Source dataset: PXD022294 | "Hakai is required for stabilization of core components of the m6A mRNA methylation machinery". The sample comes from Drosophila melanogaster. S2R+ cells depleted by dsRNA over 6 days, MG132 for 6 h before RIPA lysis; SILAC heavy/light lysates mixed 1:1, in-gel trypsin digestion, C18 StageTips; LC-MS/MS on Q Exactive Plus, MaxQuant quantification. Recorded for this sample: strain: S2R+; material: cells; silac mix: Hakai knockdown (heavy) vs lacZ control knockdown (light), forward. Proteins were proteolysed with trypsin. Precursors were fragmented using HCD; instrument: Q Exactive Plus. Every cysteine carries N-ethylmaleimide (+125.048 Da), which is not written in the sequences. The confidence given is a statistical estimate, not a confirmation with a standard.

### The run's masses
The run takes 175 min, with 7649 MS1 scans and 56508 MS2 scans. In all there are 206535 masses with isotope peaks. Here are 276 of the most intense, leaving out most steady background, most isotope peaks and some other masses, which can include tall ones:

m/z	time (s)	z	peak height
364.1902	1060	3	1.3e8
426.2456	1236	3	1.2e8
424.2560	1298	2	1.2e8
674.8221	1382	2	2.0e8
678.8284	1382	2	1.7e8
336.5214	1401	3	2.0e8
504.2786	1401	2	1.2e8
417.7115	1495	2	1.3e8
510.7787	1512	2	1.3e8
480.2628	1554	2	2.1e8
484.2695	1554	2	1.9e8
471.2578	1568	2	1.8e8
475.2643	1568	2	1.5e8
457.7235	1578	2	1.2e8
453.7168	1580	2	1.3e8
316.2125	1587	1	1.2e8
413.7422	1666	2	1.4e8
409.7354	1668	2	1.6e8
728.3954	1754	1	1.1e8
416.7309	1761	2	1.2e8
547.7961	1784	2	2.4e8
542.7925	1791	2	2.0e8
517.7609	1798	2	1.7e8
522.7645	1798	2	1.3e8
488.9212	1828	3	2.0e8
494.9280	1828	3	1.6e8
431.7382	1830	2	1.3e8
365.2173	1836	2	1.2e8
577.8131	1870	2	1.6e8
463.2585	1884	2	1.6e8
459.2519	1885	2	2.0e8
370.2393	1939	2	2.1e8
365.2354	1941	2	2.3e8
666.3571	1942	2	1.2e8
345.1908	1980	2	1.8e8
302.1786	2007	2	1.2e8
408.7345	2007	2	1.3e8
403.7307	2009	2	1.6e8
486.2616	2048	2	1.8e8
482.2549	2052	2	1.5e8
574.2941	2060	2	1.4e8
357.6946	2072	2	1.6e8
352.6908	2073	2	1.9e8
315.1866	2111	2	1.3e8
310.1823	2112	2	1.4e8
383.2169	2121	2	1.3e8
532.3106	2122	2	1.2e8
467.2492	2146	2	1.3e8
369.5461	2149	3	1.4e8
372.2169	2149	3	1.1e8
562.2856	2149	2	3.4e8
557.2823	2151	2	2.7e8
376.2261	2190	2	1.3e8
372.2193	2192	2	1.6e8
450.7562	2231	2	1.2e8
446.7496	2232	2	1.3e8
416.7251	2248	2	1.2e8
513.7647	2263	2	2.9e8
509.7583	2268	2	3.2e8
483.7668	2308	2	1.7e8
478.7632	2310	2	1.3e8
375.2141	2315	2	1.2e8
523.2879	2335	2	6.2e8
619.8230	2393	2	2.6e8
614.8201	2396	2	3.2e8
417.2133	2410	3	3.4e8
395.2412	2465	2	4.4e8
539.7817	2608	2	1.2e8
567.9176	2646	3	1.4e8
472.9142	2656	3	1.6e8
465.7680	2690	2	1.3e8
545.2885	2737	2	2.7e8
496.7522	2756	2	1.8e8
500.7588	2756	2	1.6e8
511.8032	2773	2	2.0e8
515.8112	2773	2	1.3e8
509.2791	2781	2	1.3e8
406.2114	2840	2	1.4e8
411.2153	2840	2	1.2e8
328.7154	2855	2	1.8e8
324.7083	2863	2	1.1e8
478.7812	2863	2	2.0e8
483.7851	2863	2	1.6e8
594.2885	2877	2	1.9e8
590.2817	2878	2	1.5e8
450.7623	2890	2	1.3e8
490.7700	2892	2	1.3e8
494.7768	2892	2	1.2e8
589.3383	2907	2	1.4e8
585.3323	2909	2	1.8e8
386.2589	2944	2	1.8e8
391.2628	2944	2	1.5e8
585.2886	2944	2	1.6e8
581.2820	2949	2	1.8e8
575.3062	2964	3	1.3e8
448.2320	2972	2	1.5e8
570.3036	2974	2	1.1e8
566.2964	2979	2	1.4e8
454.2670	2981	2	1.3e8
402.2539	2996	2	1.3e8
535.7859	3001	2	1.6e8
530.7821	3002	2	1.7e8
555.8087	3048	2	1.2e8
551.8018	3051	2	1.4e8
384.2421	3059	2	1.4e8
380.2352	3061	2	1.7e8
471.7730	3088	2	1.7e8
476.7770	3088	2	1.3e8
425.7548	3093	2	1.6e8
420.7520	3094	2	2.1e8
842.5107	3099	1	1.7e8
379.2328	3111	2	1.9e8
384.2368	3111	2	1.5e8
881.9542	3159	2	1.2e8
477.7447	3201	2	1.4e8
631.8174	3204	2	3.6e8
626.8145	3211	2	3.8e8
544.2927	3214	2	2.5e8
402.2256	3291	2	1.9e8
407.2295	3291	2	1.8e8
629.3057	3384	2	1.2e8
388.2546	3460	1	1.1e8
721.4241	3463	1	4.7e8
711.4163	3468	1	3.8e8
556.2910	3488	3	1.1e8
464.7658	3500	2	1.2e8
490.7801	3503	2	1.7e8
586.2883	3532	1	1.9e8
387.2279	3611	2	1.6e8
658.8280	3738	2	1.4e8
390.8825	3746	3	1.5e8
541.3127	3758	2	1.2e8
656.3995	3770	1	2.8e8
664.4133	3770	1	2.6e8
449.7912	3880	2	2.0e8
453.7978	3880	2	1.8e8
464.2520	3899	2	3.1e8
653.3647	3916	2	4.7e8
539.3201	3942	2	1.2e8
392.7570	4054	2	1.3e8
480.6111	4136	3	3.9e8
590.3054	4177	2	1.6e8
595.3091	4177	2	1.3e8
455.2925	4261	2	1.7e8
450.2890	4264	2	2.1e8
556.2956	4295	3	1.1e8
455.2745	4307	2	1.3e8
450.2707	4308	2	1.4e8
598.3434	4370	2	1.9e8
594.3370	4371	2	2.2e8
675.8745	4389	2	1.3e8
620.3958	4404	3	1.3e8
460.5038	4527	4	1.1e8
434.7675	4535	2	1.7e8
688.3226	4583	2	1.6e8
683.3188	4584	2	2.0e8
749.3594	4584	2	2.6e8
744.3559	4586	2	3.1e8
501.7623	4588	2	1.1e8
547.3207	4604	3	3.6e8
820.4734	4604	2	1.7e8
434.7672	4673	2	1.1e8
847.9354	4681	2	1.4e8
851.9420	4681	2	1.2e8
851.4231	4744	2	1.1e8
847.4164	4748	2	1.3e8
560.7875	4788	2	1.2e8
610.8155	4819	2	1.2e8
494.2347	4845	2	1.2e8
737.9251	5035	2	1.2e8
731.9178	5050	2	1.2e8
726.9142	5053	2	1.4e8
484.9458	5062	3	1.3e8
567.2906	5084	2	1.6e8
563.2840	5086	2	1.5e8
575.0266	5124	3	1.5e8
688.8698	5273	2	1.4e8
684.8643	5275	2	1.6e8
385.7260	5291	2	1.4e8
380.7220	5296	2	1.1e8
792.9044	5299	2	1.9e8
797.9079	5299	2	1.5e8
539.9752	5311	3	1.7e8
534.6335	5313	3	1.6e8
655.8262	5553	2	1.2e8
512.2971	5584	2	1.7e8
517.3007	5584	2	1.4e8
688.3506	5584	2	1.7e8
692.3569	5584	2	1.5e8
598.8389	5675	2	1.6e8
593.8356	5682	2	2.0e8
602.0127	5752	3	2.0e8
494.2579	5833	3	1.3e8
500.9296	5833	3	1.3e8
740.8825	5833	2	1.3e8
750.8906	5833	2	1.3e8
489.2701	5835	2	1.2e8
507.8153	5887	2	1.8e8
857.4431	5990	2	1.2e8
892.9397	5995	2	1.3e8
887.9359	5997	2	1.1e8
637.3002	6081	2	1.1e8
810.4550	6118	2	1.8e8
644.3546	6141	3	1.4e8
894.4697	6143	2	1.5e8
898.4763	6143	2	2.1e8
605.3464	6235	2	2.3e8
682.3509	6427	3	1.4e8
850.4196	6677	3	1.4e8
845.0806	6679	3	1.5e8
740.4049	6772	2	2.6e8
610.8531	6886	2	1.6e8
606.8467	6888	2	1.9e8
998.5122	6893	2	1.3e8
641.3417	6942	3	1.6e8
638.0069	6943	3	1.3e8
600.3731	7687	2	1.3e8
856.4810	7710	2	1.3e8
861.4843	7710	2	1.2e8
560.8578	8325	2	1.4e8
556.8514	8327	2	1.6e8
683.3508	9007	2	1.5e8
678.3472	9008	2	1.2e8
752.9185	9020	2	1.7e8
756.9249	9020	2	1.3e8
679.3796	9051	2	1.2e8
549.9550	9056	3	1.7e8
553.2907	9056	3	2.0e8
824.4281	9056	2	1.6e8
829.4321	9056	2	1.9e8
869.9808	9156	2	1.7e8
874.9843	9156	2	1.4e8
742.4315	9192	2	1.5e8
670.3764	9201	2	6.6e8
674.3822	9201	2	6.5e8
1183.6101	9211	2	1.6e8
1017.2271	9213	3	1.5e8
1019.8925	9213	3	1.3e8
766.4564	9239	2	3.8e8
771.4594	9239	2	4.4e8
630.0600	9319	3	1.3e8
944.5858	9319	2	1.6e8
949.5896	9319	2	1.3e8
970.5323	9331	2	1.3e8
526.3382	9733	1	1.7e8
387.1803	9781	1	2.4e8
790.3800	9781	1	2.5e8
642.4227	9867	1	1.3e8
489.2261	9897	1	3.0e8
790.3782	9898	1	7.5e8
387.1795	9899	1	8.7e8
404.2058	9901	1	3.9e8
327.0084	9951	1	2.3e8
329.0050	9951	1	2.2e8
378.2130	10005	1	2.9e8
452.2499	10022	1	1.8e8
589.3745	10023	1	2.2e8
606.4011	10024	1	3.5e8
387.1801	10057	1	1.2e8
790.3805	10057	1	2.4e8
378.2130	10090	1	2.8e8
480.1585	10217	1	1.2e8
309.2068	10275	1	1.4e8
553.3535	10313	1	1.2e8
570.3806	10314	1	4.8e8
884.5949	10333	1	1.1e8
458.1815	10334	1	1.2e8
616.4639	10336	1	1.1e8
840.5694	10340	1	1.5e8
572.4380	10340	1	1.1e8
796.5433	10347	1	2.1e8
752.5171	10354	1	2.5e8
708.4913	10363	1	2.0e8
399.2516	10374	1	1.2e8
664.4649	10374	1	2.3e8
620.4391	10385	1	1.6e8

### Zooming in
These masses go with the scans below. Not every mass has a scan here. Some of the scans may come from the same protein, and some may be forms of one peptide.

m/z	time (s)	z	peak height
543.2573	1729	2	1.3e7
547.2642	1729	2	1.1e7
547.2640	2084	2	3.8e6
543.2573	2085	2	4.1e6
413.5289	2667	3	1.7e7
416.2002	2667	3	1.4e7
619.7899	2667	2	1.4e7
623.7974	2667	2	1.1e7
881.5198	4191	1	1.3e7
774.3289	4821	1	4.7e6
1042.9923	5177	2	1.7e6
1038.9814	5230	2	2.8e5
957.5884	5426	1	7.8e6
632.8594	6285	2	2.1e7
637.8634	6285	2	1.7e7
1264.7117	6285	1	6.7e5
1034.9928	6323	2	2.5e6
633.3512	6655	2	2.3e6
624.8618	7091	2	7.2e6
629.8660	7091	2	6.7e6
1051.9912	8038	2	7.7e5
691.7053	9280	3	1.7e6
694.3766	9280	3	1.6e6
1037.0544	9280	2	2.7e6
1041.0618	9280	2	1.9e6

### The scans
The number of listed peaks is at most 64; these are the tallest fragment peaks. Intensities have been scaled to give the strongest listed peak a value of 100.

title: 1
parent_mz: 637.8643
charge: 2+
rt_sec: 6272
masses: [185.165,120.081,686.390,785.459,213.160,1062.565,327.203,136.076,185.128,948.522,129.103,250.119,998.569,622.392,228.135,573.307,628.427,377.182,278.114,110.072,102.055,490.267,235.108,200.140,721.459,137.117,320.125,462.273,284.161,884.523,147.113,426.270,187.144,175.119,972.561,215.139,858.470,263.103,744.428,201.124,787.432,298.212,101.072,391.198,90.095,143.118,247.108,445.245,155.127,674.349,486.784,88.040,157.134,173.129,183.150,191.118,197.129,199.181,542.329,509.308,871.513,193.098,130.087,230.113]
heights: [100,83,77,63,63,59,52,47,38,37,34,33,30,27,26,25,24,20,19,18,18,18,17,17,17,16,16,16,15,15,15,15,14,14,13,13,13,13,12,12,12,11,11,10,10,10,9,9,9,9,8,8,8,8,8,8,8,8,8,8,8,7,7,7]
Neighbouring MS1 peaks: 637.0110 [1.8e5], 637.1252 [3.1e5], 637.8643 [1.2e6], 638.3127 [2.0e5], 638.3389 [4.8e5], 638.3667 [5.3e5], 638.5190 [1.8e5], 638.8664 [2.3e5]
First choice: VLNYVLM[+15.9949]QLR[+10.0083]
Estimated confidence: firm, 99%
From: Ran GTPase-activating protein (RanGAP, Q9VIW3)
Fragment annotation: 101.072 [imm. Q], 136.076 [imm. Y], 185.128 [y1], 185.165 [a2], 200.140 [internal-LN-CO], 213.160 [b2], 228.135 [internal-LN], 250.119 [internal-NY-CO], 278.114 [internal-NY], 298.212 [y2], 327.203 [b3], 377.182 [internal-NYV], 391.198 [internal-LNY], 426.270 [y3], 462.273 [a4], 490.267 [b4], 509.308 [y4-CH4SO], 573.307 [y4], 622.392 [y5-CH4SO], 686.390 [y5], 721.459 [y6-CH4SO], 785.459 [y6], 884.523 [y7-CH4SO], 948.522 [y7], 998.569 [y8-CH4SO], 1062.565 [y8]

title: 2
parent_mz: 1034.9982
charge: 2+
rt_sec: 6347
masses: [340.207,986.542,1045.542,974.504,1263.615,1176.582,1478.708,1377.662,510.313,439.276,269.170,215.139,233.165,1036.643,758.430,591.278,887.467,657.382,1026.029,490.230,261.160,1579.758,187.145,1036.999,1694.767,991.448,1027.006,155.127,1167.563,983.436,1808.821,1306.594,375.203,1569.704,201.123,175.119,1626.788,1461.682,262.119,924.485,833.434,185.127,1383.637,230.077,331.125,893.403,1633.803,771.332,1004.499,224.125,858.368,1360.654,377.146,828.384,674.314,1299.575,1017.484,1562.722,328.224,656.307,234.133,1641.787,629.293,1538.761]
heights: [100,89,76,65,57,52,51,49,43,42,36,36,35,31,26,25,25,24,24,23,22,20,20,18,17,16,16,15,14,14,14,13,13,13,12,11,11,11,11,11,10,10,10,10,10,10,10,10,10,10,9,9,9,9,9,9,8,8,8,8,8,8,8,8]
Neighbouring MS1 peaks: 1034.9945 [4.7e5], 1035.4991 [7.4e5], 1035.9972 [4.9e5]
First choice: LFNDTTNSMASETFAVANK[+8.0142]
Estimated confidence: firm, 99%
From: Ran GTPase-activating protein (RanGAP, Q9VIW3)
Fragment annotation: 155.127 [y1], 230.077 [internal-ND], 233.165 [a2], 261.160 [b2], 262.119 [internal-FN], 269.170 [y2], 331.125 [internal-NDT], 340.207 [y3], 375.203 [b3], 377.146 [internal-FND], 439.276 [y4], 490.230 [b4], 510.313 [y5], 591.278 [b5], 657.382 [y6], 674.314 [b6-H2O], 758.430 [y7], 887.467 [y8], 893.403 [b8], 974.504 [y9], 1045.542 [y10], 1176.582 [y11], 1263.615 [y12], 1377.662 [y13], 1461.682 [y14-NH3], 1478.708 [y14], 1562.722 [y15-NH3], 1579.758 [y15], 1694.767 [y16], 1808.821 [y17]

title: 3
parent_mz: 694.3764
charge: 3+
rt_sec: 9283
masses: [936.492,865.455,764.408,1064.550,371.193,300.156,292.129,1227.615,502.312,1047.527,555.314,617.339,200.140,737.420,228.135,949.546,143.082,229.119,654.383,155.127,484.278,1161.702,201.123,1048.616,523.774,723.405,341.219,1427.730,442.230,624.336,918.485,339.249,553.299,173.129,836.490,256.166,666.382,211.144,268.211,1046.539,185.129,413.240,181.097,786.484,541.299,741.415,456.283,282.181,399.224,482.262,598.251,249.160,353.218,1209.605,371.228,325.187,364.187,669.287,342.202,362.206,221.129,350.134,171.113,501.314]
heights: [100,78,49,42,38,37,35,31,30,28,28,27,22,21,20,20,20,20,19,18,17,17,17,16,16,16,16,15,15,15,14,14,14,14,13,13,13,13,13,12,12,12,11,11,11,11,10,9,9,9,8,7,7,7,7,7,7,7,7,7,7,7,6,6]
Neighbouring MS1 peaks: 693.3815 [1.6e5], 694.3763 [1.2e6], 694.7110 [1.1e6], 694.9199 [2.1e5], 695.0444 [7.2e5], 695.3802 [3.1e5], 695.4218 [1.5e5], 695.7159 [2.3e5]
First choice: AALDLAVSLYQATFDYAIK[+8.0142]
Estimated confidence: firm, 99%
From: Ran GTPase-activating protein (RanGAP, Q9VIW3)
Fragment annotation: 143.082 [b2], 155.127 [y1], 171.113 [internal-AV], 173.129 [internal-SL-CO], 185.129 [internal-AL], 201.123 [internal-SL], 229.119 [internal-LD], 256.166 [b3], 268.211 [y2], 292.129 [internal-YQ], 300.156 [internal-ALD], 339.249 [y3], 342.202 [internal-LDL], 350.134 [internal-DYA], 364.187 [internal-SLY], 371.193 [b4], 371.228 [internal-LAVS], 399.224 [internal-DLAV], 413.240 [internal-ALDL], 456.283 [a5], 484.278 [b5], 502.312 [y4], 523.774 [y9-H2O 2+], 555.314 [b6], 617.339 [y5], 654.383 [b7], 723.405 [b8-H2O], 741.415 [b8], 764.408 [y6], 836.490 [b9-H2O], 865.455 [y7], 918.485 [y8-H2O], 936.492 [y8], 1046.539 [y9-H2O], 1047.527 [y9-NH3], 1064.550 [y9], 1209.605 [y10-H2O], 1227.615 [y10], 1427.730 [y12]

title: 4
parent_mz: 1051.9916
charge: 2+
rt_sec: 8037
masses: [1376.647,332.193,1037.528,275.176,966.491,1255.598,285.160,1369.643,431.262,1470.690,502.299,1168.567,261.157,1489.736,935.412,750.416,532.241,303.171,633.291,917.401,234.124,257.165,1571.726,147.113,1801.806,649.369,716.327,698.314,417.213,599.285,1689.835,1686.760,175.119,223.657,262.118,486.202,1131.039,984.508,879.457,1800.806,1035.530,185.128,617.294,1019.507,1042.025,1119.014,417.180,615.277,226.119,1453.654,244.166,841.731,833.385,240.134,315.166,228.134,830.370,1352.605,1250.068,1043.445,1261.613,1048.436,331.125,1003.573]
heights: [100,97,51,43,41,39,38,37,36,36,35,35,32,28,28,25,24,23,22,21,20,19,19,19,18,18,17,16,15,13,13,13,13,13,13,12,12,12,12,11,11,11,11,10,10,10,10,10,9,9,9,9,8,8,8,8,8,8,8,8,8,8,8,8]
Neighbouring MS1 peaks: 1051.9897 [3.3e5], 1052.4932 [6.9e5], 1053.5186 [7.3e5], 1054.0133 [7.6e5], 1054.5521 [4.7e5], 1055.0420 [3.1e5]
First choice: [+42.0106]-LFNDTTNSMASETFAVANK
Estimated confidence: fair, 70%
From: Ran GTPase-activating protein (RanGAP, Q9VIW3), if the peptide is right
Fragment annotation: 147.113 [y1], 234.124 [internal-FN-CO], 261.157 [y2], 262.118 [internal-FN], 275.176 [a2], 285.160 [b2-H2O], 303.171 [b2], 315.166 [y3-NH3], 331.125 [internal-NDT], 332.193 [y3], 417.213 [b3], 431.262 [y4], 502.299 [y5], 532.241 [b4], 615.277 [b5-H2O], 633.291 [b5], 649.369 [y6], 716.327 [b6-H2O], 750.416 [y7], 830.370 [b7-H2O], 879.457 [y8], 917.401 [b8-H2O], 935.412 [b8], 966.491 [y9], 1019.507 [y10-H2O], 1037.528 [y10], 1048.436 [b9-H2O], 1168.567 [y11], 1255.598 [y12], 1352.605 [y13-NH3], 1369.643 [y13], 1453.654 [y14-NH3], 1470.690 [y14], 1571.726 [y15], 1686.760 [y16], 1800.806 [y17], 1801.806 [y17 M+1]

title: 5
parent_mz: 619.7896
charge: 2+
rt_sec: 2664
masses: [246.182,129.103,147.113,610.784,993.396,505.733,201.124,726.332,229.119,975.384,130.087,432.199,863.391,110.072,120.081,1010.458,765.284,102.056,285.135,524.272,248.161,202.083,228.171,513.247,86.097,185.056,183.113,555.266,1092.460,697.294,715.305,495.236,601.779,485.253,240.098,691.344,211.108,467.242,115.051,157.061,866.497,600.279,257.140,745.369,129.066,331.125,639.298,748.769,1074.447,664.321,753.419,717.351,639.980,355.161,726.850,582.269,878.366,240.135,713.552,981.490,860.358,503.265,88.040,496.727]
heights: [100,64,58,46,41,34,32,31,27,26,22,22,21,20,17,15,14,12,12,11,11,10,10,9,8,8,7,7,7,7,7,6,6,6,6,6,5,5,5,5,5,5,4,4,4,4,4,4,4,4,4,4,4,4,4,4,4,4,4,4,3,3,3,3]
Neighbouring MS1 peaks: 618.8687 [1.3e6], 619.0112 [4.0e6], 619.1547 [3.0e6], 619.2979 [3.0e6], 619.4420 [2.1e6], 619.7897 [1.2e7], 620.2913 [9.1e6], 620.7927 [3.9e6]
First choice: EVFHSDYDVK
Estimated confidence: firm, 99%
From: Ran GTPase-activating protein (RanGAP, Q9VIW3)
Fragment annotation: 88.040 [imm. D], 102.056 [a1], 110.072 [imm. H], 120.081 [imm. F], 129.103 [y1-H2O], 130.087 [y1-NH3], 147.113 [y1], 201.124 [a2], 211.108 [b2-H2O], 228.171 [y2-H2O], 229.119 [b2], 246.182 [y2], 257.140 [internal-FH-CO], 285.135 [internal-FH], 432.199 [y7 2+], 485.253 [a4], 495.236 [b4-H2O], 496.727 [y8-H2O 2+], 505.733 [y8 2+], 513.247 [b4], 524.272 [y4], 555.266 [y9 2+], 582.269 [b5-H2O], 600.279 [b5], 610.784 [p-H2O 2+], 639.298 [y5], 697.294 [b6-H2O], 715.305 [b6], 726.332 [y6], 860.358 [b7-H2O], 863.391 [y7], 878.366 [b7], 975.384 [b8-H2O], 993.396 [b8], 1010.458 [y8], 1074.447 [b9-H2O], 1092.460 [b9]

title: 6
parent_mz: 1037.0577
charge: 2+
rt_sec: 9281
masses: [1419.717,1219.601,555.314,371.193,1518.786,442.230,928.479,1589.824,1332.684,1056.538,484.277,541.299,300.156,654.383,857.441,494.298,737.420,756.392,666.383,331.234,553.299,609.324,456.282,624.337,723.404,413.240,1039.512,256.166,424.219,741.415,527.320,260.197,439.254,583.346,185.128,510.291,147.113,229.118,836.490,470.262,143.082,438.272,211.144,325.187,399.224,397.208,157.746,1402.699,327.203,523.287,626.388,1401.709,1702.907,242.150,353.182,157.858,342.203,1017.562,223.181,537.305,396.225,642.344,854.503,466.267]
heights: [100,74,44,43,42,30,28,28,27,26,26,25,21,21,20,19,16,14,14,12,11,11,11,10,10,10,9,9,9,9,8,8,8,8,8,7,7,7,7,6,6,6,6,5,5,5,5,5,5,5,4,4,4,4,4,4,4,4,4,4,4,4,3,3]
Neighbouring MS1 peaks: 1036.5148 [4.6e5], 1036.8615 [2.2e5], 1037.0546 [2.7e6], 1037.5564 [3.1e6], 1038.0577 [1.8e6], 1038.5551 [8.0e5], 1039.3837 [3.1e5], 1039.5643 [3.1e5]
Relative to scan 3, the neutral mass is about 8.01 Da lighter. Recurring here: scan 3's b2, b3, b4, b5, b6, b7 and b8. Moved by the same mass: that scan's y2 to 260.197, y3 to 331.234, y4 to 494.298, y5 to 609.324, y6 to 756.392.
First choice: AALDLAVSLYQATFDYAIK
Estimated confidence: good, 90%
From: Ran GTPase-activating protein (RanGAP, Q9VIW3)
Fragment annotation: 143.082 [b2], 147.113 [y1], 185.128 [internal-AL], 229.118 [internal-LD], 256.166 [b3], 260.197 [y2], 300.156 [internal-ALD], 331.234 [y3], 342.203 [internal-LDL], 353.182 [b4-H2O], 371.193 [b4], 399.224 [internal-DLAV], 413.240 [internal-ALDL], 456.282 [a5], 466.267 [b5-H2O], 484.277 [b5], 494.298 [y4], 527.320 [a6], 537.305 [b6-H2O], 555.314 [b6], 609.324 [y5], 626.388 [a7], 654.383 [b7], 723.404 [b8-H2O], 741.415 [b8], 756.392 [y6], 836.490 [b9-H2O], 854.503 [b9], 857.441 [y7], 928.479 [y8], 1017.562 [b10], 1039.512 [y9-NH3], 1056.538 [y9], 1219.601 [y10], 1332.684 [y11], 1401.709 [y12-H2O], 1402.699 [y12-NH3], 1419.717 [y12], 1518.786 [y13], 1589.824 [y14], 1702.907 [y15]

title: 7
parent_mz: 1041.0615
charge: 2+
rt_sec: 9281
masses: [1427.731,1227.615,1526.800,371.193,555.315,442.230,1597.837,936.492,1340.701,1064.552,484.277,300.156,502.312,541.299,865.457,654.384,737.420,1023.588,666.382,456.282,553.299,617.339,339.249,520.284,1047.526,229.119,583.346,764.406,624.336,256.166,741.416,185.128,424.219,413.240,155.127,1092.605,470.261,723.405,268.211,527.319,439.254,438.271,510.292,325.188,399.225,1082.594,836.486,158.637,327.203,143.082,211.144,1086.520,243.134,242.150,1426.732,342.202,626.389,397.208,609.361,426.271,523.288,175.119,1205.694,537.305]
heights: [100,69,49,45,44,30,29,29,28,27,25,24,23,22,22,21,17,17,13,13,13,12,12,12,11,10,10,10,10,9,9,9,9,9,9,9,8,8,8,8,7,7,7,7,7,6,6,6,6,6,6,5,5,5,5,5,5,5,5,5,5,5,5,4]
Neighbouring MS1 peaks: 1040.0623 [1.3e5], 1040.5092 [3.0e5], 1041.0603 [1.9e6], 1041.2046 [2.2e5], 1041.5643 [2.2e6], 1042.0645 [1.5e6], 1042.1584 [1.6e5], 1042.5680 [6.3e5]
The same neutral mass as scan 3, in a different charge state and at about the same time. The peaks in common include that scan's y4, y5, y6, y7, y8, y9, y10 and y12.
First choice: AALDLAVSLYQATFDYAIK[+8.0142]
Estimated confidence: firm, 99%
From: Ran GTPase-activating protein (RanGAP, Q9VIW3)
Fragment annotation: 143.082 [b2], 155.127 [y1], 185.128 [internal-AL], 229.119 [internal-LD], 256.166 [b3], 268.211 [y2], 300.156 [internal-ALD], 339.249 [y3], 342.202 [internal-LDL], 371.193 [b4], 399.225 [internal-DLAV], 413.240 [internal-ALDL], 456.282 [a5], 484.277 [b5], 502.312 [y4], 527.319 [a6], 537.305 [b6-H2O], 555.315 [b6], 617.339 [y5], 626.389 [a7], 654.384 [b7], 723.405 [b8-H2O], 741.416 [b8], 764.406 [y6], 836.486 [b9-H2O], 865.457 [y7], 936.492 [y8], 1047.526 [y9-NH3], 1064.552 [y9], 1227.615 [y10], 1340.701 [y11], 1427.731 [y12], 1526.800 [y13], 1597.837 [y14]

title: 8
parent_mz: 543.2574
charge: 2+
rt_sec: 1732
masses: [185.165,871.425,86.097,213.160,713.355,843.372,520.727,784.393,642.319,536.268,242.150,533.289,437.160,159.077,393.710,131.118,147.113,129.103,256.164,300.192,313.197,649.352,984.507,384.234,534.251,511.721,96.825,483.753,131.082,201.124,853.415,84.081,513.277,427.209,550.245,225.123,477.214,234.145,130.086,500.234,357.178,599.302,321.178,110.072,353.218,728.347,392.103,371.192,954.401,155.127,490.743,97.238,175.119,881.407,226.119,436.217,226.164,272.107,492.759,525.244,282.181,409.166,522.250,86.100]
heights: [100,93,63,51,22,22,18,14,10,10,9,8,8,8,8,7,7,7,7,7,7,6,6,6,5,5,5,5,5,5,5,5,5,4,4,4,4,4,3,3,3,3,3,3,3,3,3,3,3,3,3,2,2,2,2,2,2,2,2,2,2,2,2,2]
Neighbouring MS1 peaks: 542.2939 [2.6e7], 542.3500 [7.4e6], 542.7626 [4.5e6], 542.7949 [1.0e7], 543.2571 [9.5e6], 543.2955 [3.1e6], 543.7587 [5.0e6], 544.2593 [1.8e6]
First choice: CAHLSQSSK
Estimated confidence: firm, 99%
From: Ran GTPase-activating protein (RanGAP, Q9VIW3)
Fragment annotation: 84.081 [imm. K-NH3], 86.097 [imm. L/I], 110.072 [imm. H], 129.103 [y1-H2O], 130.086 [y1-NH3], 147.113 [y1], 225.123 [y4 2+], 234.145 [y2], 272.107 [a2], 321.178 [y3], 393.710 [y7 2+], 409.166 [a3], 437.160 [b3], 522.250 [a4], 534.251 [p-H2O 2+], 536.268 [y5], 550.245 [b4], 649.352 [y6]

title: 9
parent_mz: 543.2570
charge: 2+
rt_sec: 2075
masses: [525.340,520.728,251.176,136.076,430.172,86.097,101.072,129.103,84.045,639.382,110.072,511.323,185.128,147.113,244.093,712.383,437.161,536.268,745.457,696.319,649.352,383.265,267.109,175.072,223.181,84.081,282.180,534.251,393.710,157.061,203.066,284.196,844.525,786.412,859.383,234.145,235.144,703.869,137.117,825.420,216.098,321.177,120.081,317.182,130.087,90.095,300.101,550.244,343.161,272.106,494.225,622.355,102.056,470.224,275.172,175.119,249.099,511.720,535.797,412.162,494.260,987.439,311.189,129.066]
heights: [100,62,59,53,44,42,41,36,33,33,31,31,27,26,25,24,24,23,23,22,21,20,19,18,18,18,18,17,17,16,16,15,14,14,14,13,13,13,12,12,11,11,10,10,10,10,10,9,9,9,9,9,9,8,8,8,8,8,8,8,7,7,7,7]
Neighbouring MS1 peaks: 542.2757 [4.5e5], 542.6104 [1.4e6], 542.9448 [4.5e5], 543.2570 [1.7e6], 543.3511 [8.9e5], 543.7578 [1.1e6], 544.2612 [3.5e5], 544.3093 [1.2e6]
Same precursor as scan 8, but 6 min later. The peaks in common include scan 8's b3, b4, y1, y2, y3, y5, y6 and y7 2+.
First choice: CAHLSQSSK
Estimated confidence: firm, 99%
From: Ran GTPase-activating protein (RanGAP, Q9VIW3)
Fragment annotation: 84.045 [imm. Q-NH3], 84.081 [imm. K-NH3], 86.097 [imm. L/I], 101.072 [imm. Q], 110.072 [imm. H], 129.103 [y1-H2O], 130.087 [y1-NH3], 147.113 [y1], 234.145 [y2], 272.106 [a2], 300.101 [b2], 321.177 [y3], 393.710 [y7 2+], 437.161 [b3], 534.251 [p-H2O 2+], 536.268 [y5], 550.244 [b4], 649.352 [y6], 786.412 [y7]

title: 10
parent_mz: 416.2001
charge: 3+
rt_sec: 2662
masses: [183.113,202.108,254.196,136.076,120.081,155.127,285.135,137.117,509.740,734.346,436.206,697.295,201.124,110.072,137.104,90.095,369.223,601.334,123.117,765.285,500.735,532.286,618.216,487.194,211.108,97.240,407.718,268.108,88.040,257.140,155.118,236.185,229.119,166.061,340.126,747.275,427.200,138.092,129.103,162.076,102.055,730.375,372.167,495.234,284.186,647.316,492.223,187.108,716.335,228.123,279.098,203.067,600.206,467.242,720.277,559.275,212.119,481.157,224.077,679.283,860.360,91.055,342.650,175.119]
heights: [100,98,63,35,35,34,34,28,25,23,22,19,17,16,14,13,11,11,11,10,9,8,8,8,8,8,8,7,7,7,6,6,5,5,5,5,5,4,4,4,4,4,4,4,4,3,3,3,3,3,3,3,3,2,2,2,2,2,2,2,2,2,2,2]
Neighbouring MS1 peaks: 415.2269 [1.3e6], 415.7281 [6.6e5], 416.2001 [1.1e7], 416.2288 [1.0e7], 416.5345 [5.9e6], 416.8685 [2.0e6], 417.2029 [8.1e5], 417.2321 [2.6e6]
Against scan 5, this peptide measures about 8.01 Da heavier. The peaks in common include that scan's b2. Moved by the same mass: that scan's y1 to 155.127, y2 to 254.196, y4 to 532.286, y5 to 647.316, y6 to 734.346.
First choice: EVFHSDYDVK[+8.0142]
Estimated confidence: firm, 99%
From: Ran GTPase-activating protein (RanGAP, Q9VIW3)
Fragment annotation: 88.040 [imm. D], 102.055 [a1], 110.072 [imm. H], 120.081 [imm. F], 136.076 [imm. Y], 137.117 [y1-H2O], 155.127 [y1], 201.124 [a2], 203.067 [internal-SD], 211.108 [b2-H2O], 229.119 [b2], 236.185 [y2-H2O], 254.196 [y2], 257.140 [internal-FH-CO], 279.098 [internal-DY], 285.135 [internal-FH], 340.126 [internal-HSD], 369.223 [y3], 372.167 [internal-FHS], 427.200 [y7-H2O 2+], 436.206 [y7 2+], 481.157 [internal-SDYD], 487.194 [internal-FHSD], 495.234 [b4-H2O], 500.735 [y8-H2O 2+], 509.740 [y8 2+], 532.286 [y4], 559.275 [y9 2+], 647.316 [y5], 697.295 [b6-H2O], 716.335 [y6-H2O], 734.346 [y6], 860.360 [b7-H2O]

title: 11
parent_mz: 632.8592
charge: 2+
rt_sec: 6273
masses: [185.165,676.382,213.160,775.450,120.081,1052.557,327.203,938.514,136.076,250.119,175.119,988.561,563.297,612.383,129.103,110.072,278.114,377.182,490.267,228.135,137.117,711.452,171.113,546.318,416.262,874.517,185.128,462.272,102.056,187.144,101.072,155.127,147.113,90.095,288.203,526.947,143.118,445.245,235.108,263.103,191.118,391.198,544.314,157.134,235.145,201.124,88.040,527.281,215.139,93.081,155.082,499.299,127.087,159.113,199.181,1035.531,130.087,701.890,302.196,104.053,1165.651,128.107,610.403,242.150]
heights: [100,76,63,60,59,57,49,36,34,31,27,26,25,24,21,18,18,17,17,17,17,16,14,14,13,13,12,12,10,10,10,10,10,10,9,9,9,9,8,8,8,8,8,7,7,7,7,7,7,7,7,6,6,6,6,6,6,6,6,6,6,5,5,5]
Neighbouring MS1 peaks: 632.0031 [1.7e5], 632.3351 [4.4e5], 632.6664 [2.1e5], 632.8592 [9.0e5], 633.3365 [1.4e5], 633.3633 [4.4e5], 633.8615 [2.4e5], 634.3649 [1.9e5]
Relative to scan 1, the neutral mass is about 10.01 Da lighter. Recurring here: that scan's b2, b3 and b4. Shifted by that mass: scan 1's y1 to 175.119, y2 to 288.203, y3 to 416.262, y4 to 563.297, y5 to 676.382.
First choice: VLNYVLM[+15.9949]QLR
Estimated confidence: firm, 99%
From: Ran GTPase-activating protein (RanGAP, Q9VIW3)
Fragment annotation: 101.072 [imm. Q], 104.053 [imm. M], 136.076 [imm. Y], 175.119 [y1], 185.165 [a2], 213.160 [b2], 228.135 [internal-LN], 242.150 [internal-QL], 250.119 [internal-NY-CO], 278.114 [internal-NY], 288.203 [y2], 327.203 [b3], 377.182 [internal-NYV], 391.198 [internal-LNY], 416.262 [y3], 462.272 [a4], 490.267 [b4], 499.299 [y4-CH4SO], 563.297 [y4], 612.383 [y5-CH4SO], 676.382 [y5], 711.452 [y6-CH4SO], 775.450 [y6], 874.517 [y7-CH4SO], 938.514 [y7], 988.561 [y8-CH4SO], 1035.531 [y8-NH3], 1052.557 [y8], 1165.651 [y9]

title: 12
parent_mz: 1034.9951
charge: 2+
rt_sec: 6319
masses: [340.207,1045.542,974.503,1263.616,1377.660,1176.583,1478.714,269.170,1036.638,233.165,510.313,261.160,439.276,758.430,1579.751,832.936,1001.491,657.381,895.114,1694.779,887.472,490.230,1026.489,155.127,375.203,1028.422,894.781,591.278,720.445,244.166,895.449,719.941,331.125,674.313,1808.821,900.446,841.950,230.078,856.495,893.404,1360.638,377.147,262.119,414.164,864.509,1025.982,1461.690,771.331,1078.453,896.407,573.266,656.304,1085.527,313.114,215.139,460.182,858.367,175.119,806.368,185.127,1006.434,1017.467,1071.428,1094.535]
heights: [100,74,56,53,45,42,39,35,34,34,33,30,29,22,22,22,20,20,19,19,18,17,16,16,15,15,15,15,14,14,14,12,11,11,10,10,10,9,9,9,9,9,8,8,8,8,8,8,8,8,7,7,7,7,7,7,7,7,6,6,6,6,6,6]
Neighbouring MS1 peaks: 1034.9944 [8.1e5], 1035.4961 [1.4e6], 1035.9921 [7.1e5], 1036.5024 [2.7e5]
The same precursor as scan 2 and at about the same time. Recurring here: scan 2's y10, y11, y12, y13, y14, y15, y16 and y17.
First choice: LFNDTTNSMASETFAVANK[+8.0142]
Estimated confidence: firm, 99%
From: Ran GTPase-activating protein (RanGAP, Q9VIW3)
Fragment annotation: 155.127 [y1], 230.078 [internal-ND], 233.165 [a2], 261.160 [b2], 262.119 [internal-FN], 269.170 [y2], 313.114 [internal-NDT-H2O], 331.125 [internal-NDT], 340.207 [y3], 375.203 [b3], 377.147 [internal-FND], 439.276 [y4], 490.230 [b4], 510.313 [y5], 573.266 [b5-H2O], 591.278 [b5], 657.381 [y6], 674.313 [b6-H2O], 758.430 [y7], 806.368 [b7], 887.472 [y8], 893.404 [b8], 896.407 [y17-NH3 2+], 974.503 [y9], 1006.434 [b9-H2O], 1025.982 [p-H2O 2+], 1026.489 [p-H2O 2+ M+1], 1045.542 [y10], 1078.453 [b10-NH3], 1176.583 [y11], 1263.616 [y12], 1360.638 [y13-NH3], 1377.660 [y13], 1461.690 [y14-NH3], 1478.714 [y14], 1579.751 [y15], 1694.779 [y16], 1808.821 [y17]

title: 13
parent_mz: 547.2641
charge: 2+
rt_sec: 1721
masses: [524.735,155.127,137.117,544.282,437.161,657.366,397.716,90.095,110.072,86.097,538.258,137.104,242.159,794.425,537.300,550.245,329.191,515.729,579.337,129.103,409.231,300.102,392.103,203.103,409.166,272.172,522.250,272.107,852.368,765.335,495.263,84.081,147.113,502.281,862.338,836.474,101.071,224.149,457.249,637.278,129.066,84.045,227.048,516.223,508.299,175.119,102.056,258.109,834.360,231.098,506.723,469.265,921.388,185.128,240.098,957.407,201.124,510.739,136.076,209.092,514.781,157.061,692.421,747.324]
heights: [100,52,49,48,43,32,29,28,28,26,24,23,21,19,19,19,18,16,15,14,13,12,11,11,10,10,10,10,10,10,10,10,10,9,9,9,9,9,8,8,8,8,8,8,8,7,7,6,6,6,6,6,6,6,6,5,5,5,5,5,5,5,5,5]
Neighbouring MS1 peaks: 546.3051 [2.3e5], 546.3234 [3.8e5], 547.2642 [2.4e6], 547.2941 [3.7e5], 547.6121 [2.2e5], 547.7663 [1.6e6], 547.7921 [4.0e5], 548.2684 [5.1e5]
Relative to scan 8, this peptide measures about 8.01 Da heavier. The peaks in common include that scan's b3 and b4. Moved by the same mass: scan 8's y1 to 155.127, y2 to 242.159, y3 to 329.191, y5 to 544.282, y6 to 657.366.
First choice: CAHLSQSSK[+8.0142]
Estimated confidence: firm, 99%
From: Ran GTPase-activating protein (RanGAP, Q9VIW3)
Fragment annotation: 84.045 [imm. Q-NH3], 86.097 [imm. L/I], 101.071 [imm. Q], 110.072 [imm. H], 137.117 [y1-H2O], 155.127 [y1], 201.124 [internal-LS], 224.149 [y2-H2O], 242.159 [y2], 272.107 [a2], 300.102 [b2], 329.191 [y3], 397.716 [y7 2+], 409.166 [a3], 437.161 [b3], 457.249 [y4], 522.250 [a4], 538.258 [p-H2O 2+], 544.282 [y5], 550.245 [b4], 637.278 [b5], 657.366 [y6], 747.324 [b6-H2O], 765.335 [b6], 794.425 [y7], 834.360 [b7-H2O], 852.368 [b7], 921.388 [b8-H2O]

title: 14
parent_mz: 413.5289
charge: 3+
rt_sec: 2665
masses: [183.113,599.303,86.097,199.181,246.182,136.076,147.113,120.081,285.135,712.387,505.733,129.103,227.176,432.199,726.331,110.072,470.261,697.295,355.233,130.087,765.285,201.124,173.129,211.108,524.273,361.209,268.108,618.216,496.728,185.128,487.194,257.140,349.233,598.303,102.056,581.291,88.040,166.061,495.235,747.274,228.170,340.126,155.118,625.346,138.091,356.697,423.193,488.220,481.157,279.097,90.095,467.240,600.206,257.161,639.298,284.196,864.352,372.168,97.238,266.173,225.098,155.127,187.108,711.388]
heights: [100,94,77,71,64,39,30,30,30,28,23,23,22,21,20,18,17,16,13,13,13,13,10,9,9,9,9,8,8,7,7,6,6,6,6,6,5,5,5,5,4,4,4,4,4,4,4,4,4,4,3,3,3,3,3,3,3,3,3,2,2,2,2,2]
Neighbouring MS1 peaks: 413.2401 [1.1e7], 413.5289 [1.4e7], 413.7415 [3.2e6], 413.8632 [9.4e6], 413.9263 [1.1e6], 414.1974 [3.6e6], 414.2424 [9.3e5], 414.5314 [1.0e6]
The same neutral mass as scan 5, at another charge and at about the same time. The peaks in common include scan 5's y1, y2, y4, y5, y6, y7 2+ and y8 2+.
First choice: EVFHSDYDVK
Estimated confidence: firm, 99%
From: Ran GTPase-activating protein (RanGAP, Q9VIW3)
Fragment annotation: 88.040 [imm. D], 102.056 [a1], 110.072 [imm. H], 120.081 [imm. F], 129.103 [y1-H2O], 130.087 [y1-NH3], 136.076 [imm. Y], 147.113 [y1], 201.124 [a2], 211.108 [b2-H2O], 228.170 [y2-H2O], 246.182 [y2], 340.126 [internal-HSD], 361.209 [y3], 372.168 [internal-FHS], 423.193 [y7-H2O 2+], 432.199 [y7 2+], 481.157 [internal-SDYD], 487.194 [internal-FHSD], 495.235 [b4-H2O], 496.728 [y8-H2O 2+], 505.733 [y8 2+], 524.273 [y4], 639.298 [y5], 697.295 [b6-H2O], 726.331 [y6]

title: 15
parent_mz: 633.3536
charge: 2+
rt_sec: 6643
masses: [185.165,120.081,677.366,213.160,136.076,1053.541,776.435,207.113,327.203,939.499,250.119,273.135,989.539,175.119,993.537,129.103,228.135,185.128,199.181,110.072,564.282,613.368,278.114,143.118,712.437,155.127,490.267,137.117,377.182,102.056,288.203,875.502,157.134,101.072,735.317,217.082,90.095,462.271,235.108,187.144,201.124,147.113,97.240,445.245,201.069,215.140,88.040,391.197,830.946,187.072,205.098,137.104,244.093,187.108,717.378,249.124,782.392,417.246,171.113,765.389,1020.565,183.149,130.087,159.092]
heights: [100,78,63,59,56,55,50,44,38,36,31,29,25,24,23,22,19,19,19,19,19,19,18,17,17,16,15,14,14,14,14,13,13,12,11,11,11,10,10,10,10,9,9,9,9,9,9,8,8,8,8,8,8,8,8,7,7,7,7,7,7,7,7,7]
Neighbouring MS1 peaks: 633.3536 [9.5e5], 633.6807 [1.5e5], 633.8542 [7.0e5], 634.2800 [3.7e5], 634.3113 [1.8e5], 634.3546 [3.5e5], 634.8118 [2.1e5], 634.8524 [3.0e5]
Relative to scan 11, the neutral mass is about 0.99 Da heavier. Recurring here: that scan's b2, b3, b4, y1 and y2. Moved by the same mass: scan 11's y3 to 417.246, y4 to 564.282, y5 to 677.366, y6 to 776.435, y7 to 939.499.
First choice: VLNYVLM[+15.9949]Q[+0.9840]LR
Estimated confidence: firm, 99%
From: Ran GTPase-activating protein (RanGAP, Q9VIW3)
Fragment annotation: 136.076 [imm. Y], 175.119 [y1], 185.165 [a2], 213.160 [b2], 228.135 [internal-LN], 250.119 [internal-NY-CO], 278.114 [internal-NY], 288.203 [y2], 327.203 [b3], 377.182 [internal-NYV], 391.197 [internal-LNY], 417.246 [y3], 462.271 [a4], 490.267 [b4], 564.282 [y4], 613.368 [y5-CH4SO], 677.366 [y5], 712.437 [y6-CH4SO], 776.435 [y6], 875.502 [y7-CH4SO], 939.499 [y7], 989.539 [y8-CH4SO], 1053.541 [y8]

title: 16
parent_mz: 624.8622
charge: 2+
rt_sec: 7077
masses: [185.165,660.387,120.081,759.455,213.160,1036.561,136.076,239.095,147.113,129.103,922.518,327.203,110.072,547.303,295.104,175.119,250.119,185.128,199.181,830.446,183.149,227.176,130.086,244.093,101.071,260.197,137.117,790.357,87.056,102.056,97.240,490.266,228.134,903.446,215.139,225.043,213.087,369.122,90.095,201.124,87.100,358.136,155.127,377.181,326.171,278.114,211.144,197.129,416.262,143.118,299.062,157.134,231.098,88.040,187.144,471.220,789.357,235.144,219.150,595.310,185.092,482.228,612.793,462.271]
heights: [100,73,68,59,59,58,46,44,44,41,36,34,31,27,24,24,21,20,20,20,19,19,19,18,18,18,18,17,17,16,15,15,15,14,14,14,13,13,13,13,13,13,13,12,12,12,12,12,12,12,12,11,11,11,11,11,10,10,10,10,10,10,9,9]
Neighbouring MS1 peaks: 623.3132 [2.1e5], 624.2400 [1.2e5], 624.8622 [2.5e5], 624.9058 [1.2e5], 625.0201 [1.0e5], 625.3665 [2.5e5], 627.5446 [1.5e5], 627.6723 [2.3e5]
Compared with scan 11, this peptide measures about 15.99 Da lighter. The peaks in common include that scan's b2, b3, b4, y1 and y3. Moved by the same mass: that scan's y4 to 547.303, y5 to 660.387, y6 to 759.455, y7 to 922.518, y8 to 1036.561.
First choice: VLNYVLMQLR
Estimated confidence: firm, 99%
From: Ran GTPase-activating protein (RanGAP, Q9VIW3)
Fragment annotation: 87.056 [imm. N], 101.071 [imm. Q], 136.076 [imm. Y], 175.119 [y1], 185.165 [a2], 213.160 [b2], 327.203 [b3], 377.181 [internal-NYV], 416.262 [y3], 462.271 [a4], 490.266 [b4], 547.303 [y4], 660.387 [y5], 759.455 [y6], 922.518 [y7], 1036.561 [y8]

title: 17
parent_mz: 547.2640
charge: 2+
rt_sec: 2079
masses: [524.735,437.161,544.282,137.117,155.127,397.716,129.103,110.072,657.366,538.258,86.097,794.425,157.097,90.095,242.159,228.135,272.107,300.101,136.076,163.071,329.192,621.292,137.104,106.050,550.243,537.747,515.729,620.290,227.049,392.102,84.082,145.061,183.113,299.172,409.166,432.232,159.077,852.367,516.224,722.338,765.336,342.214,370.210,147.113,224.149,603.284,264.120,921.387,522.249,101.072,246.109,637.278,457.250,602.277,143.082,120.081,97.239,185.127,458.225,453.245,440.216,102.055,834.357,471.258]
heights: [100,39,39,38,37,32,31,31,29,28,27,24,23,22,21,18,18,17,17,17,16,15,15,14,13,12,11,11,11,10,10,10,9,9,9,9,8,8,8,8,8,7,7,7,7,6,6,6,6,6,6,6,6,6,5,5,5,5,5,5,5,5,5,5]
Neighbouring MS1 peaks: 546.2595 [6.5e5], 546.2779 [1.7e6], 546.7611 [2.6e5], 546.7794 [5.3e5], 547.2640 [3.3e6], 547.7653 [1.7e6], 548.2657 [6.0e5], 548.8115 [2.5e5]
Same precursor as scan 13, but 6 min later. Recurring here: that scan's y1, y2, y3, y4, y5, y6, y7 and y7 2+.
First choice: CAHLSQSSK[+8.0142]
Estimated confidence: firm, 99%
From: Ran GTPase-activating protein (RanGAP, Q9VIW3)
Fragment annotation: 86.097 [imm. L/I], 101.072 [imm. Q], 110.072 [imm. H], 137.117 [y1-H2O], 155.127 [y1], 224.149 [y2-H2O], 242.159 [y2], 272.107 [a2], 300.101 [b2], 329.192 [y3], 397.716 [y7 2+], 409.166 [a3], 437.161 [b3], 457.250 [y4], 522.249 [a4], 538.258 [p-H2O 2+], 544.282 [y5], 550.243 [b4], 637.278 [b5], 657.366 [y6], 765.336 [b6], 794.425 [y7], 834.357 [b7-H2O], 852.367 [b7], 921.387 [b8-H2O]

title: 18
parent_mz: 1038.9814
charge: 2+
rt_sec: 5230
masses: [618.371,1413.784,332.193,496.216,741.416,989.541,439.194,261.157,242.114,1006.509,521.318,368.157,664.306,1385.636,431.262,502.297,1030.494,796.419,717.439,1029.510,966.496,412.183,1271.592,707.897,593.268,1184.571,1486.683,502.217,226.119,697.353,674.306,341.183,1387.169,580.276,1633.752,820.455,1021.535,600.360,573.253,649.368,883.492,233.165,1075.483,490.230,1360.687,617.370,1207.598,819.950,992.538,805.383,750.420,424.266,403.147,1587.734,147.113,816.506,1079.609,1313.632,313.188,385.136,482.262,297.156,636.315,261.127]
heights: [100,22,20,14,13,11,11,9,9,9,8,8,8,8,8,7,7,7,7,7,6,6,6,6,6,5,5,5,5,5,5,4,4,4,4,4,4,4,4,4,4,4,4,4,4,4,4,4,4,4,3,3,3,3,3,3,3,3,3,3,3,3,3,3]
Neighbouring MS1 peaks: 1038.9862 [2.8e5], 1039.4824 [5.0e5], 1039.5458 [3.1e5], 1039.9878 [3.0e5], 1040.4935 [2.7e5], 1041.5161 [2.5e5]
Against scan 2, the neutral mass is about 7.97 Da heavier. Recurring here: that scan's b2 and b4. Shifted by that mass: that scan's y11 to 1184.571, y12 to 1271.592, y13 to 1385.636, y14 to 1486.683, y15 to 1587.734.
First choice: LFNDTTNSM[+15.9949]ASETFAVANK
Estimated confidence: firm, 99%
From: Ran GTPase-activating protein (RanGAP, Q9VIW3)
Fragment annotation: 147.113 [y1], 233.165 [a2], 261.157 [b2], 332.193 [y3], 431.262 [y4], 490.230 [b4], 502.297 [y5], 649.368 [y6], 750.420 [y7], 966.496 [y9], 1184.571 [y11], 1207.598 [y12-CH4SO], 1271.592 [y12], 1385.636 [y13], 1486.683 [y14], 1587.734 [y15]

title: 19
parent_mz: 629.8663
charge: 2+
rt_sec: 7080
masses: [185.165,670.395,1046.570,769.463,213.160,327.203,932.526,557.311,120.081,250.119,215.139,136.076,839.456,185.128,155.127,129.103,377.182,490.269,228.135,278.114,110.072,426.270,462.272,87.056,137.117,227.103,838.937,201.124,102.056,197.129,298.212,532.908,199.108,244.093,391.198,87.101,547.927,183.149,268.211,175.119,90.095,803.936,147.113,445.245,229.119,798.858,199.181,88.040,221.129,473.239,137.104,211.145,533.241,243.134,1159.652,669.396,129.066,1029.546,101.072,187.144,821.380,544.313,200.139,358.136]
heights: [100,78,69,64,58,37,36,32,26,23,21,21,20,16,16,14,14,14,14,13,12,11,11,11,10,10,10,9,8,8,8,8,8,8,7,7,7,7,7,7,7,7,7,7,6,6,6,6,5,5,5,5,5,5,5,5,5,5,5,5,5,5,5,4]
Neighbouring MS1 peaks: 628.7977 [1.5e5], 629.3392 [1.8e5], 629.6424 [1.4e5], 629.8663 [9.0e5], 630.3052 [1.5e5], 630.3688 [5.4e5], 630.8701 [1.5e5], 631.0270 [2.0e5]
Against scan 16, the neutral mass is about 10.01 Da heavier. Recurring here: that scan's b2, b3 and b4. Moved by the same mass: scan 16's y1 to 185.128, y3 to 426.270, y4 to 557.311, y5 to 670.395, y6 to 769.463.
First choice: VLNYVLMQLR[+10.0083]
Estimated confidence: firm, 99%
From: Ran GTPase-activating protein (RanGAP, Q9VIW3)
Fragment annotation: 87.056 [imm. N], 101.072 [imm. Q], 136.076 [imm. Y], 185.128 [y1], 185.165 [a2], 200.139 [internal-LN-CO], 213.160 [b2], 228.135 [internal-LN], 250.119 [internal-NY-CO], 278.114 [internal-NY], 298.212 [y2], 327.203 [b3], 377.182 [internal-NYV], 391.198 [internal-LNY], 426.270 [y3], 462.272 [a4], 473.239 [b4-NH3], 490.269 [b4], 557.311 [y4], 670.395 [y5], 769.463 [y6], 932.526 [y7], 1029.546 [y8-NH3], 1046.570 [y8], 1159.652 [y9]

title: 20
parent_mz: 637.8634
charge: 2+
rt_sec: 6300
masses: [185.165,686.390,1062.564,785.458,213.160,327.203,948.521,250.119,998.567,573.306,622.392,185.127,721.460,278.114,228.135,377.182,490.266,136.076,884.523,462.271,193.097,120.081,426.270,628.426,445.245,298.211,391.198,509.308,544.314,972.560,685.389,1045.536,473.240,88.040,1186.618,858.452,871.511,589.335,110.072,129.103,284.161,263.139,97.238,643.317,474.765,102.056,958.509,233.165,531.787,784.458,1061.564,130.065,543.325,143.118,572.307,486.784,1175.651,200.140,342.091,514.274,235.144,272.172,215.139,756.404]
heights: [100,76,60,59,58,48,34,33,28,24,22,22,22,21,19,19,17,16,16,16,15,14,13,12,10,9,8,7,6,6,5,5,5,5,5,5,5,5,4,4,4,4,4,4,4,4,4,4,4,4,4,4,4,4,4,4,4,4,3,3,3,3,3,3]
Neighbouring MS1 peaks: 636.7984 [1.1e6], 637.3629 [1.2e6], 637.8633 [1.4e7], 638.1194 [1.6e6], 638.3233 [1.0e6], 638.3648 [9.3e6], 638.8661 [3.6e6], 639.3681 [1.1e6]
Same precursor as scan 1 and at about the same time. Shared peaks include scan 1's y1, y2, y3, y4, y5, y6, y7 and y8.
First choice: VLNYVLM[+15.9949]QLR[+10.0083]
Estimated confidence: firm, 99%
From: Ran GTPase-activating protein (RanGAP, Q9VIW3)
Fragment annotation: 136.076 [imm. Y], 185.127 [y1], 185.165 [a2], 200.140 [internal-LN-CO], 213.160 [b2], 228.135 [internal-LN], 235.144 [internal-YV-CO], 250.119 [internal-NY-CO], 263.139 [internal-YV], 278.114 [internal-NY], 298.211 [y2], 327.203 [b3], 377.182 [internal-NYV], 391.198 [internal-LNY], 426.270 [y3], 462.271 [a4], 473.240 [b4-NH3], 474.765 [y7 2+], 490.266 [b4], 509.308 [y4-CH4SO], 531.787 [y8 2+], 572.307 [b5-NH3], 573.306 [y4], 589.335 [b5], 622.392 [y5-CH4SO], 685.389 [b6-NH3], 686.390 [y5], 721.460 [y6-CH4SO], 785.458 [y6], 884.523 [y7-CH4SO], 948.521 [y7], 998.567 [y8-CH4SO], 1045.536 [y8-NH3], 1062.564 [y8], 1175.651 [y9]

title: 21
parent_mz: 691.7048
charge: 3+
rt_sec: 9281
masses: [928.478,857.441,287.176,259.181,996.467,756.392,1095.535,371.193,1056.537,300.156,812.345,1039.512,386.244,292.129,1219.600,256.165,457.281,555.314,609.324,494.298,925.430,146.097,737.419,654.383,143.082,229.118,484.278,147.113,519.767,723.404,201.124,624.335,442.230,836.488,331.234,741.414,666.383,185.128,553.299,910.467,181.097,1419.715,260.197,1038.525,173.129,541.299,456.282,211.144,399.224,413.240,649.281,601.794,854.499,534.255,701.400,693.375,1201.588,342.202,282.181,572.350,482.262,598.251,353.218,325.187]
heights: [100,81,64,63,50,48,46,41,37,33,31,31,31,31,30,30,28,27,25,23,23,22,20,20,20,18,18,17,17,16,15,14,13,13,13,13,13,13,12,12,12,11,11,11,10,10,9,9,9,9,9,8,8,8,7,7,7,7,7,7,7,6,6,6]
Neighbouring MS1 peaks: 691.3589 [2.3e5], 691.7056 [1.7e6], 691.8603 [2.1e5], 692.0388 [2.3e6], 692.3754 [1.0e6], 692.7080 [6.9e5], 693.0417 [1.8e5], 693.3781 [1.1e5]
Same neutral mass as scan 6, in a different charge state and at about the same time. Recurring here: that scan's y4, y5, y6, y7, y8, y9, y10 and y12.
First choice: AALDLAVSLYQATFDYAIK
Estimated confidence: firm, 99%
From: Ran GTPase-activating protein (RanGAP, Q9VIW3)
Fragment annotation: 143.082 [b2], 147.113 [y1], 173.129 [internal-SL-CO], 185.128 [internal-AL], 201.124 [internal-SL], 229.118 [internal-LD], 256.165 [b3], 260.197 [y2], 292.129 [internal-YQ], 300.156 [internal-ALD], 331.234 [y3], 342.202 [internal-LDL], 371.193 [b4], 399.224 [internal-DLAV], 413.240 [internal-ALDL], 456.282 [a5], 484.278 [b5], 494.298 [y4], 519.767 [y9-H2O 2+], 555.314 [b6], 601.794 [y10-NH3 2+], 609.324 [y5], 654.383 [b7], 723.404 [b8-H2O], 741.414 [b8], 756.392 [y6], 836.488 [b9-H2O], 854.499 [b9], 857.441 [y7], 910.467 [y8-H2O], 928.478 [y8], 1038.525 [y9-H2O], 1039.512 [y9-NH3], 1056.537 [y9], 1201.588 [y10-H2O], 1219.600 [y10], 1419.715 [y12]

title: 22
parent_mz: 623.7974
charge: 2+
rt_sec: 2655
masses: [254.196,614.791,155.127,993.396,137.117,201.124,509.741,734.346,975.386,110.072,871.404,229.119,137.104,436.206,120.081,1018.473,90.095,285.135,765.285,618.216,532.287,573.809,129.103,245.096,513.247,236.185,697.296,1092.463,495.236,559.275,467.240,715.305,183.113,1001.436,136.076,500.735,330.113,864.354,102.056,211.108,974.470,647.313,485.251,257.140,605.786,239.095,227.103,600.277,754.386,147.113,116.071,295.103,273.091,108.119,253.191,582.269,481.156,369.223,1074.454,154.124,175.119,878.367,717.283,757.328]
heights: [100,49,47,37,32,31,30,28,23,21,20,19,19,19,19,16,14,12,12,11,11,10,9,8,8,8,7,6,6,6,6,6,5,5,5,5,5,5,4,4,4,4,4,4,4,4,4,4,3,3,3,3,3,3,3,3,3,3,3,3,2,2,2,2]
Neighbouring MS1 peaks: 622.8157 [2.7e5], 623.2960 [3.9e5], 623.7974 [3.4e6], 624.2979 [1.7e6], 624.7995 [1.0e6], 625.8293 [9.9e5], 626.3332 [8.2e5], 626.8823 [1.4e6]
The same neutral mass as scan 10, at another charge and at about the same time. Recurring here: scan 10's y2, y3, y4, y5, y6, y7 2+, y8 2+ and y9 2+.
First choice: EVFHSDYDVK[+8.0142]
Estimated confidence: firm, 99%
From: Ran GTPase-activating protein (RanGAP, Q9VIW3)
Fragment annotation: 102.056 [a1], 110.072 [imm. H], 120.081 [imm. F], 136.076 [imm. Y], 137.117 [y1-H2O], 155.127 [y1], 201.124 [a2], 211.108 [b2-H2O], 229.119 [b2], 236.185 [y2-H2O], 254.196 [y2], 257.140 [internal-FH-CO], 285.135 [internal-FH], 369.223 [y3], 436.206 [y7 2+], 481.156 [internal-SDYD], 485.251 [a4], 495.236 [b4-H2O], 500.735 [y8-H2O 2+], 509.741 [y8 2+], 513.247 [b4], 532.287 [y4], 559.275 [y9 2+], 582.269 [b5-H2O], 600.277 [b5], 614.791 [p-H2O 2+], 647.313 [y5], 697.296 [b6-H2O], 715.305 [b6], 734.346 [y6], 871.404 [y7], 878.367 [b7], 975.386 [b8-H2O], 993.396 [b8], 1018.473 [y8], 1074.454 [b9-H2O], 1092.463 [b9]

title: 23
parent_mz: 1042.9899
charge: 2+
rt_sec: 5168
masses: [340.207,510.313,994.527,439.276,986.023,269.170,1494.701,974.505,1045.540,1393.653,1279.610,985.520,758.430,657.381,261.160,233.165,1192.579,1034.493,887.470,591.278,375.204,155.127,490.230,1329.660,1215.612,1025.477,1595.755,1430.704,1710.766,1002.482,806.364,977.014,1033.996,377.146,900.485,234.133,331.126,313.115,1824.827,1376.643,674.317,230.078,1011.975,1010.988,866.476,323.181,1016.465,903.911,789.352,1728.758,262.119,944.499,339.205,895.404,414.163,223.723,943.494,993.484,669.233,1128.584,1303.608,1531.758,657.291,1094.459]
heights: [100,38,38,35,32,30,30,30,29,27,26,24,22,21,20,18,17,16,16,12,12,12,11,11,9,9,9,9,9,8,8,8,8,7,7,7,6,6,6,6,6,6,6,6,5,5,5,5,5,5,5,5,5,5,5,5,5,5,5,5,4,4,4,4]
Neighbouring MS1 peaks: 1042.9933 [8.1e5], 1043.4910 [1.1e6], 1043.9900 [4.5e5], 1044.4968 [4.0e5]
Against scan 18, the neutral mass is about 8.02 Da heavier. The peaks in common include that scan's b2 and b4. Moved by the same mass: that scan's y1 to 155.127, y3 to 340.207, y4 to 439.276, y5 to 510.313, y6 to 657.381.
First choice: LFNDTTNSM[+15.9949]ASETFAVANK[+8.0142]
Estimated confidence: firm, 99%
From: Ran GTPase-activating protein (RanGAP, Q9VIW3)
Fragment annotation: 155.127 [y1], 230.078 [internal-ND], 233.165 [a2], 261.160 [b2], 262.119 [internal-FN], 269.170 [y2], 313.115 [internal-NDT-H2O], 323.181 [y3-NH3], 331.126 [internal-NDT], 340.207 [y3], 375.204 [b3], 377.146 [internal-FND], 439.276 [y4], 490.230 [b4], 510.313 [y5], 591.278 [b5], 657.381 [y6], 674.317 [b6-H2O], 758.430 [y7], 806.364 [b7], 887.470 [y8], 903.911 [y17-H2O 2+], 974.505 [y9], 1010.988 [p-CH4SO 2+], 1045.540 [y10], 1128.584 [y11-CH4SO], 1192.579 [y11], 1215.612 [y12-CH4SO], 1279.610 [y12], 1329.660 [y13-CH4SO], 1393.653 [y13], 1430.704 [y14-CH4SO], 1494.701 [y14], 1531.758 [y15-CH4SO], 1595.755 [y15], 1710.766 [y16], 1728.758 [b16-NH3], 1824.827 [y17]

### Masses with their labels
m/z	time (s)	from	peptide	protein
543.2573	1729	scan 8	CAHLSQSSK	RanGAP
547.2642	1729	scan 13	CAHLSQSSK[+8.0142]	RanGAP
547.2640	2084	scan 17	CAHLSQSSK[+8.0142]	RanGAP
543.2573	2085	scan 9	CAHLSQSSK	RanGAP
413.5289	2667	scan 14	EVFHSDYDVK	RanGAP
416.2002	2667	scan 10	EVFHSDYDVK[+8.0142]	RanGAP
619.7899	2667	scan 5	EVFHSDYDVK	RanGAP
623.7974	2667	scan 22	EVFHSDYDVK[+8.0142]	RanGAP
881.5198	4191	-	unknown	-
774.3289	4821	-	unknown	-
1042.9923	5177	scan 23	LFNDTTNSM[+15.9949]ASETFAVANK[+8.0142]	RanGAP
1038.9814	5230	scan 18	LFNDTTNSM[+15.9949]ASETFAVANK	RanGAP
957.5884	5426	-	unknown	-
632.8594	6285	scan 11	VLNYVLM[+15.9949]QLR	RanGAP
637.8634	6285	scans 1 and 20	VLNYVLM[+15.9949]QLR[+10.0083]	RanGAP
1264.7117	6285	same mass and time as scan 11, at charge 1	VLNYVLM[+15.9949]QLR	RanGAP
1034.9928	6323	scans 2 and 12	LFNDTTNSMASETFAVANK[+8.0142]	RanGAP
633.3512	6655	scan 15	VLNYVLM[+15.9949]Q[+0.9840]LR	RanGAP
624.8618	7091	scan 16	VLNYVLMQLR	RanGAP
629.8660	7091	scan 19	VLNYVLMQLR[+10.0083]	RanGAP
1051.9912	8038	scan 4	[+42.0106]-LFNDTTNSMASETFAVANK (uncertain)	RanGAP, if the peptide is right
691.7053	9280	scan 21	AALDLAVSLYQATFDYAIK	RanGAP
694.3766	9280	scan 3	AALDLAVSLYQATFDYAIK[+8.0142]	RanGAP
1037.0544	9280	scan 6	AALDLAVSLYQATFDYAIK	RanGAP
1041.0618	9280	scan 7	AALDLAVSLYQATFDYAIK[+8.0142]	RanGAP

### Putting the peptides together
- Scans 1, 2, 3, 5, 6, 7, 8, 9, 10, 11, 12, 13, 14, 15, 16, 17, 18, 19, 20, 21, 22 and 23: 5 peptides of Ran GTPase-activating protein (RanGAP, Q9VIW3). These scans cover residues 429-447, 505-532, 539-548 and 554-563 of its 596 residues. Scan 4 may belong here too.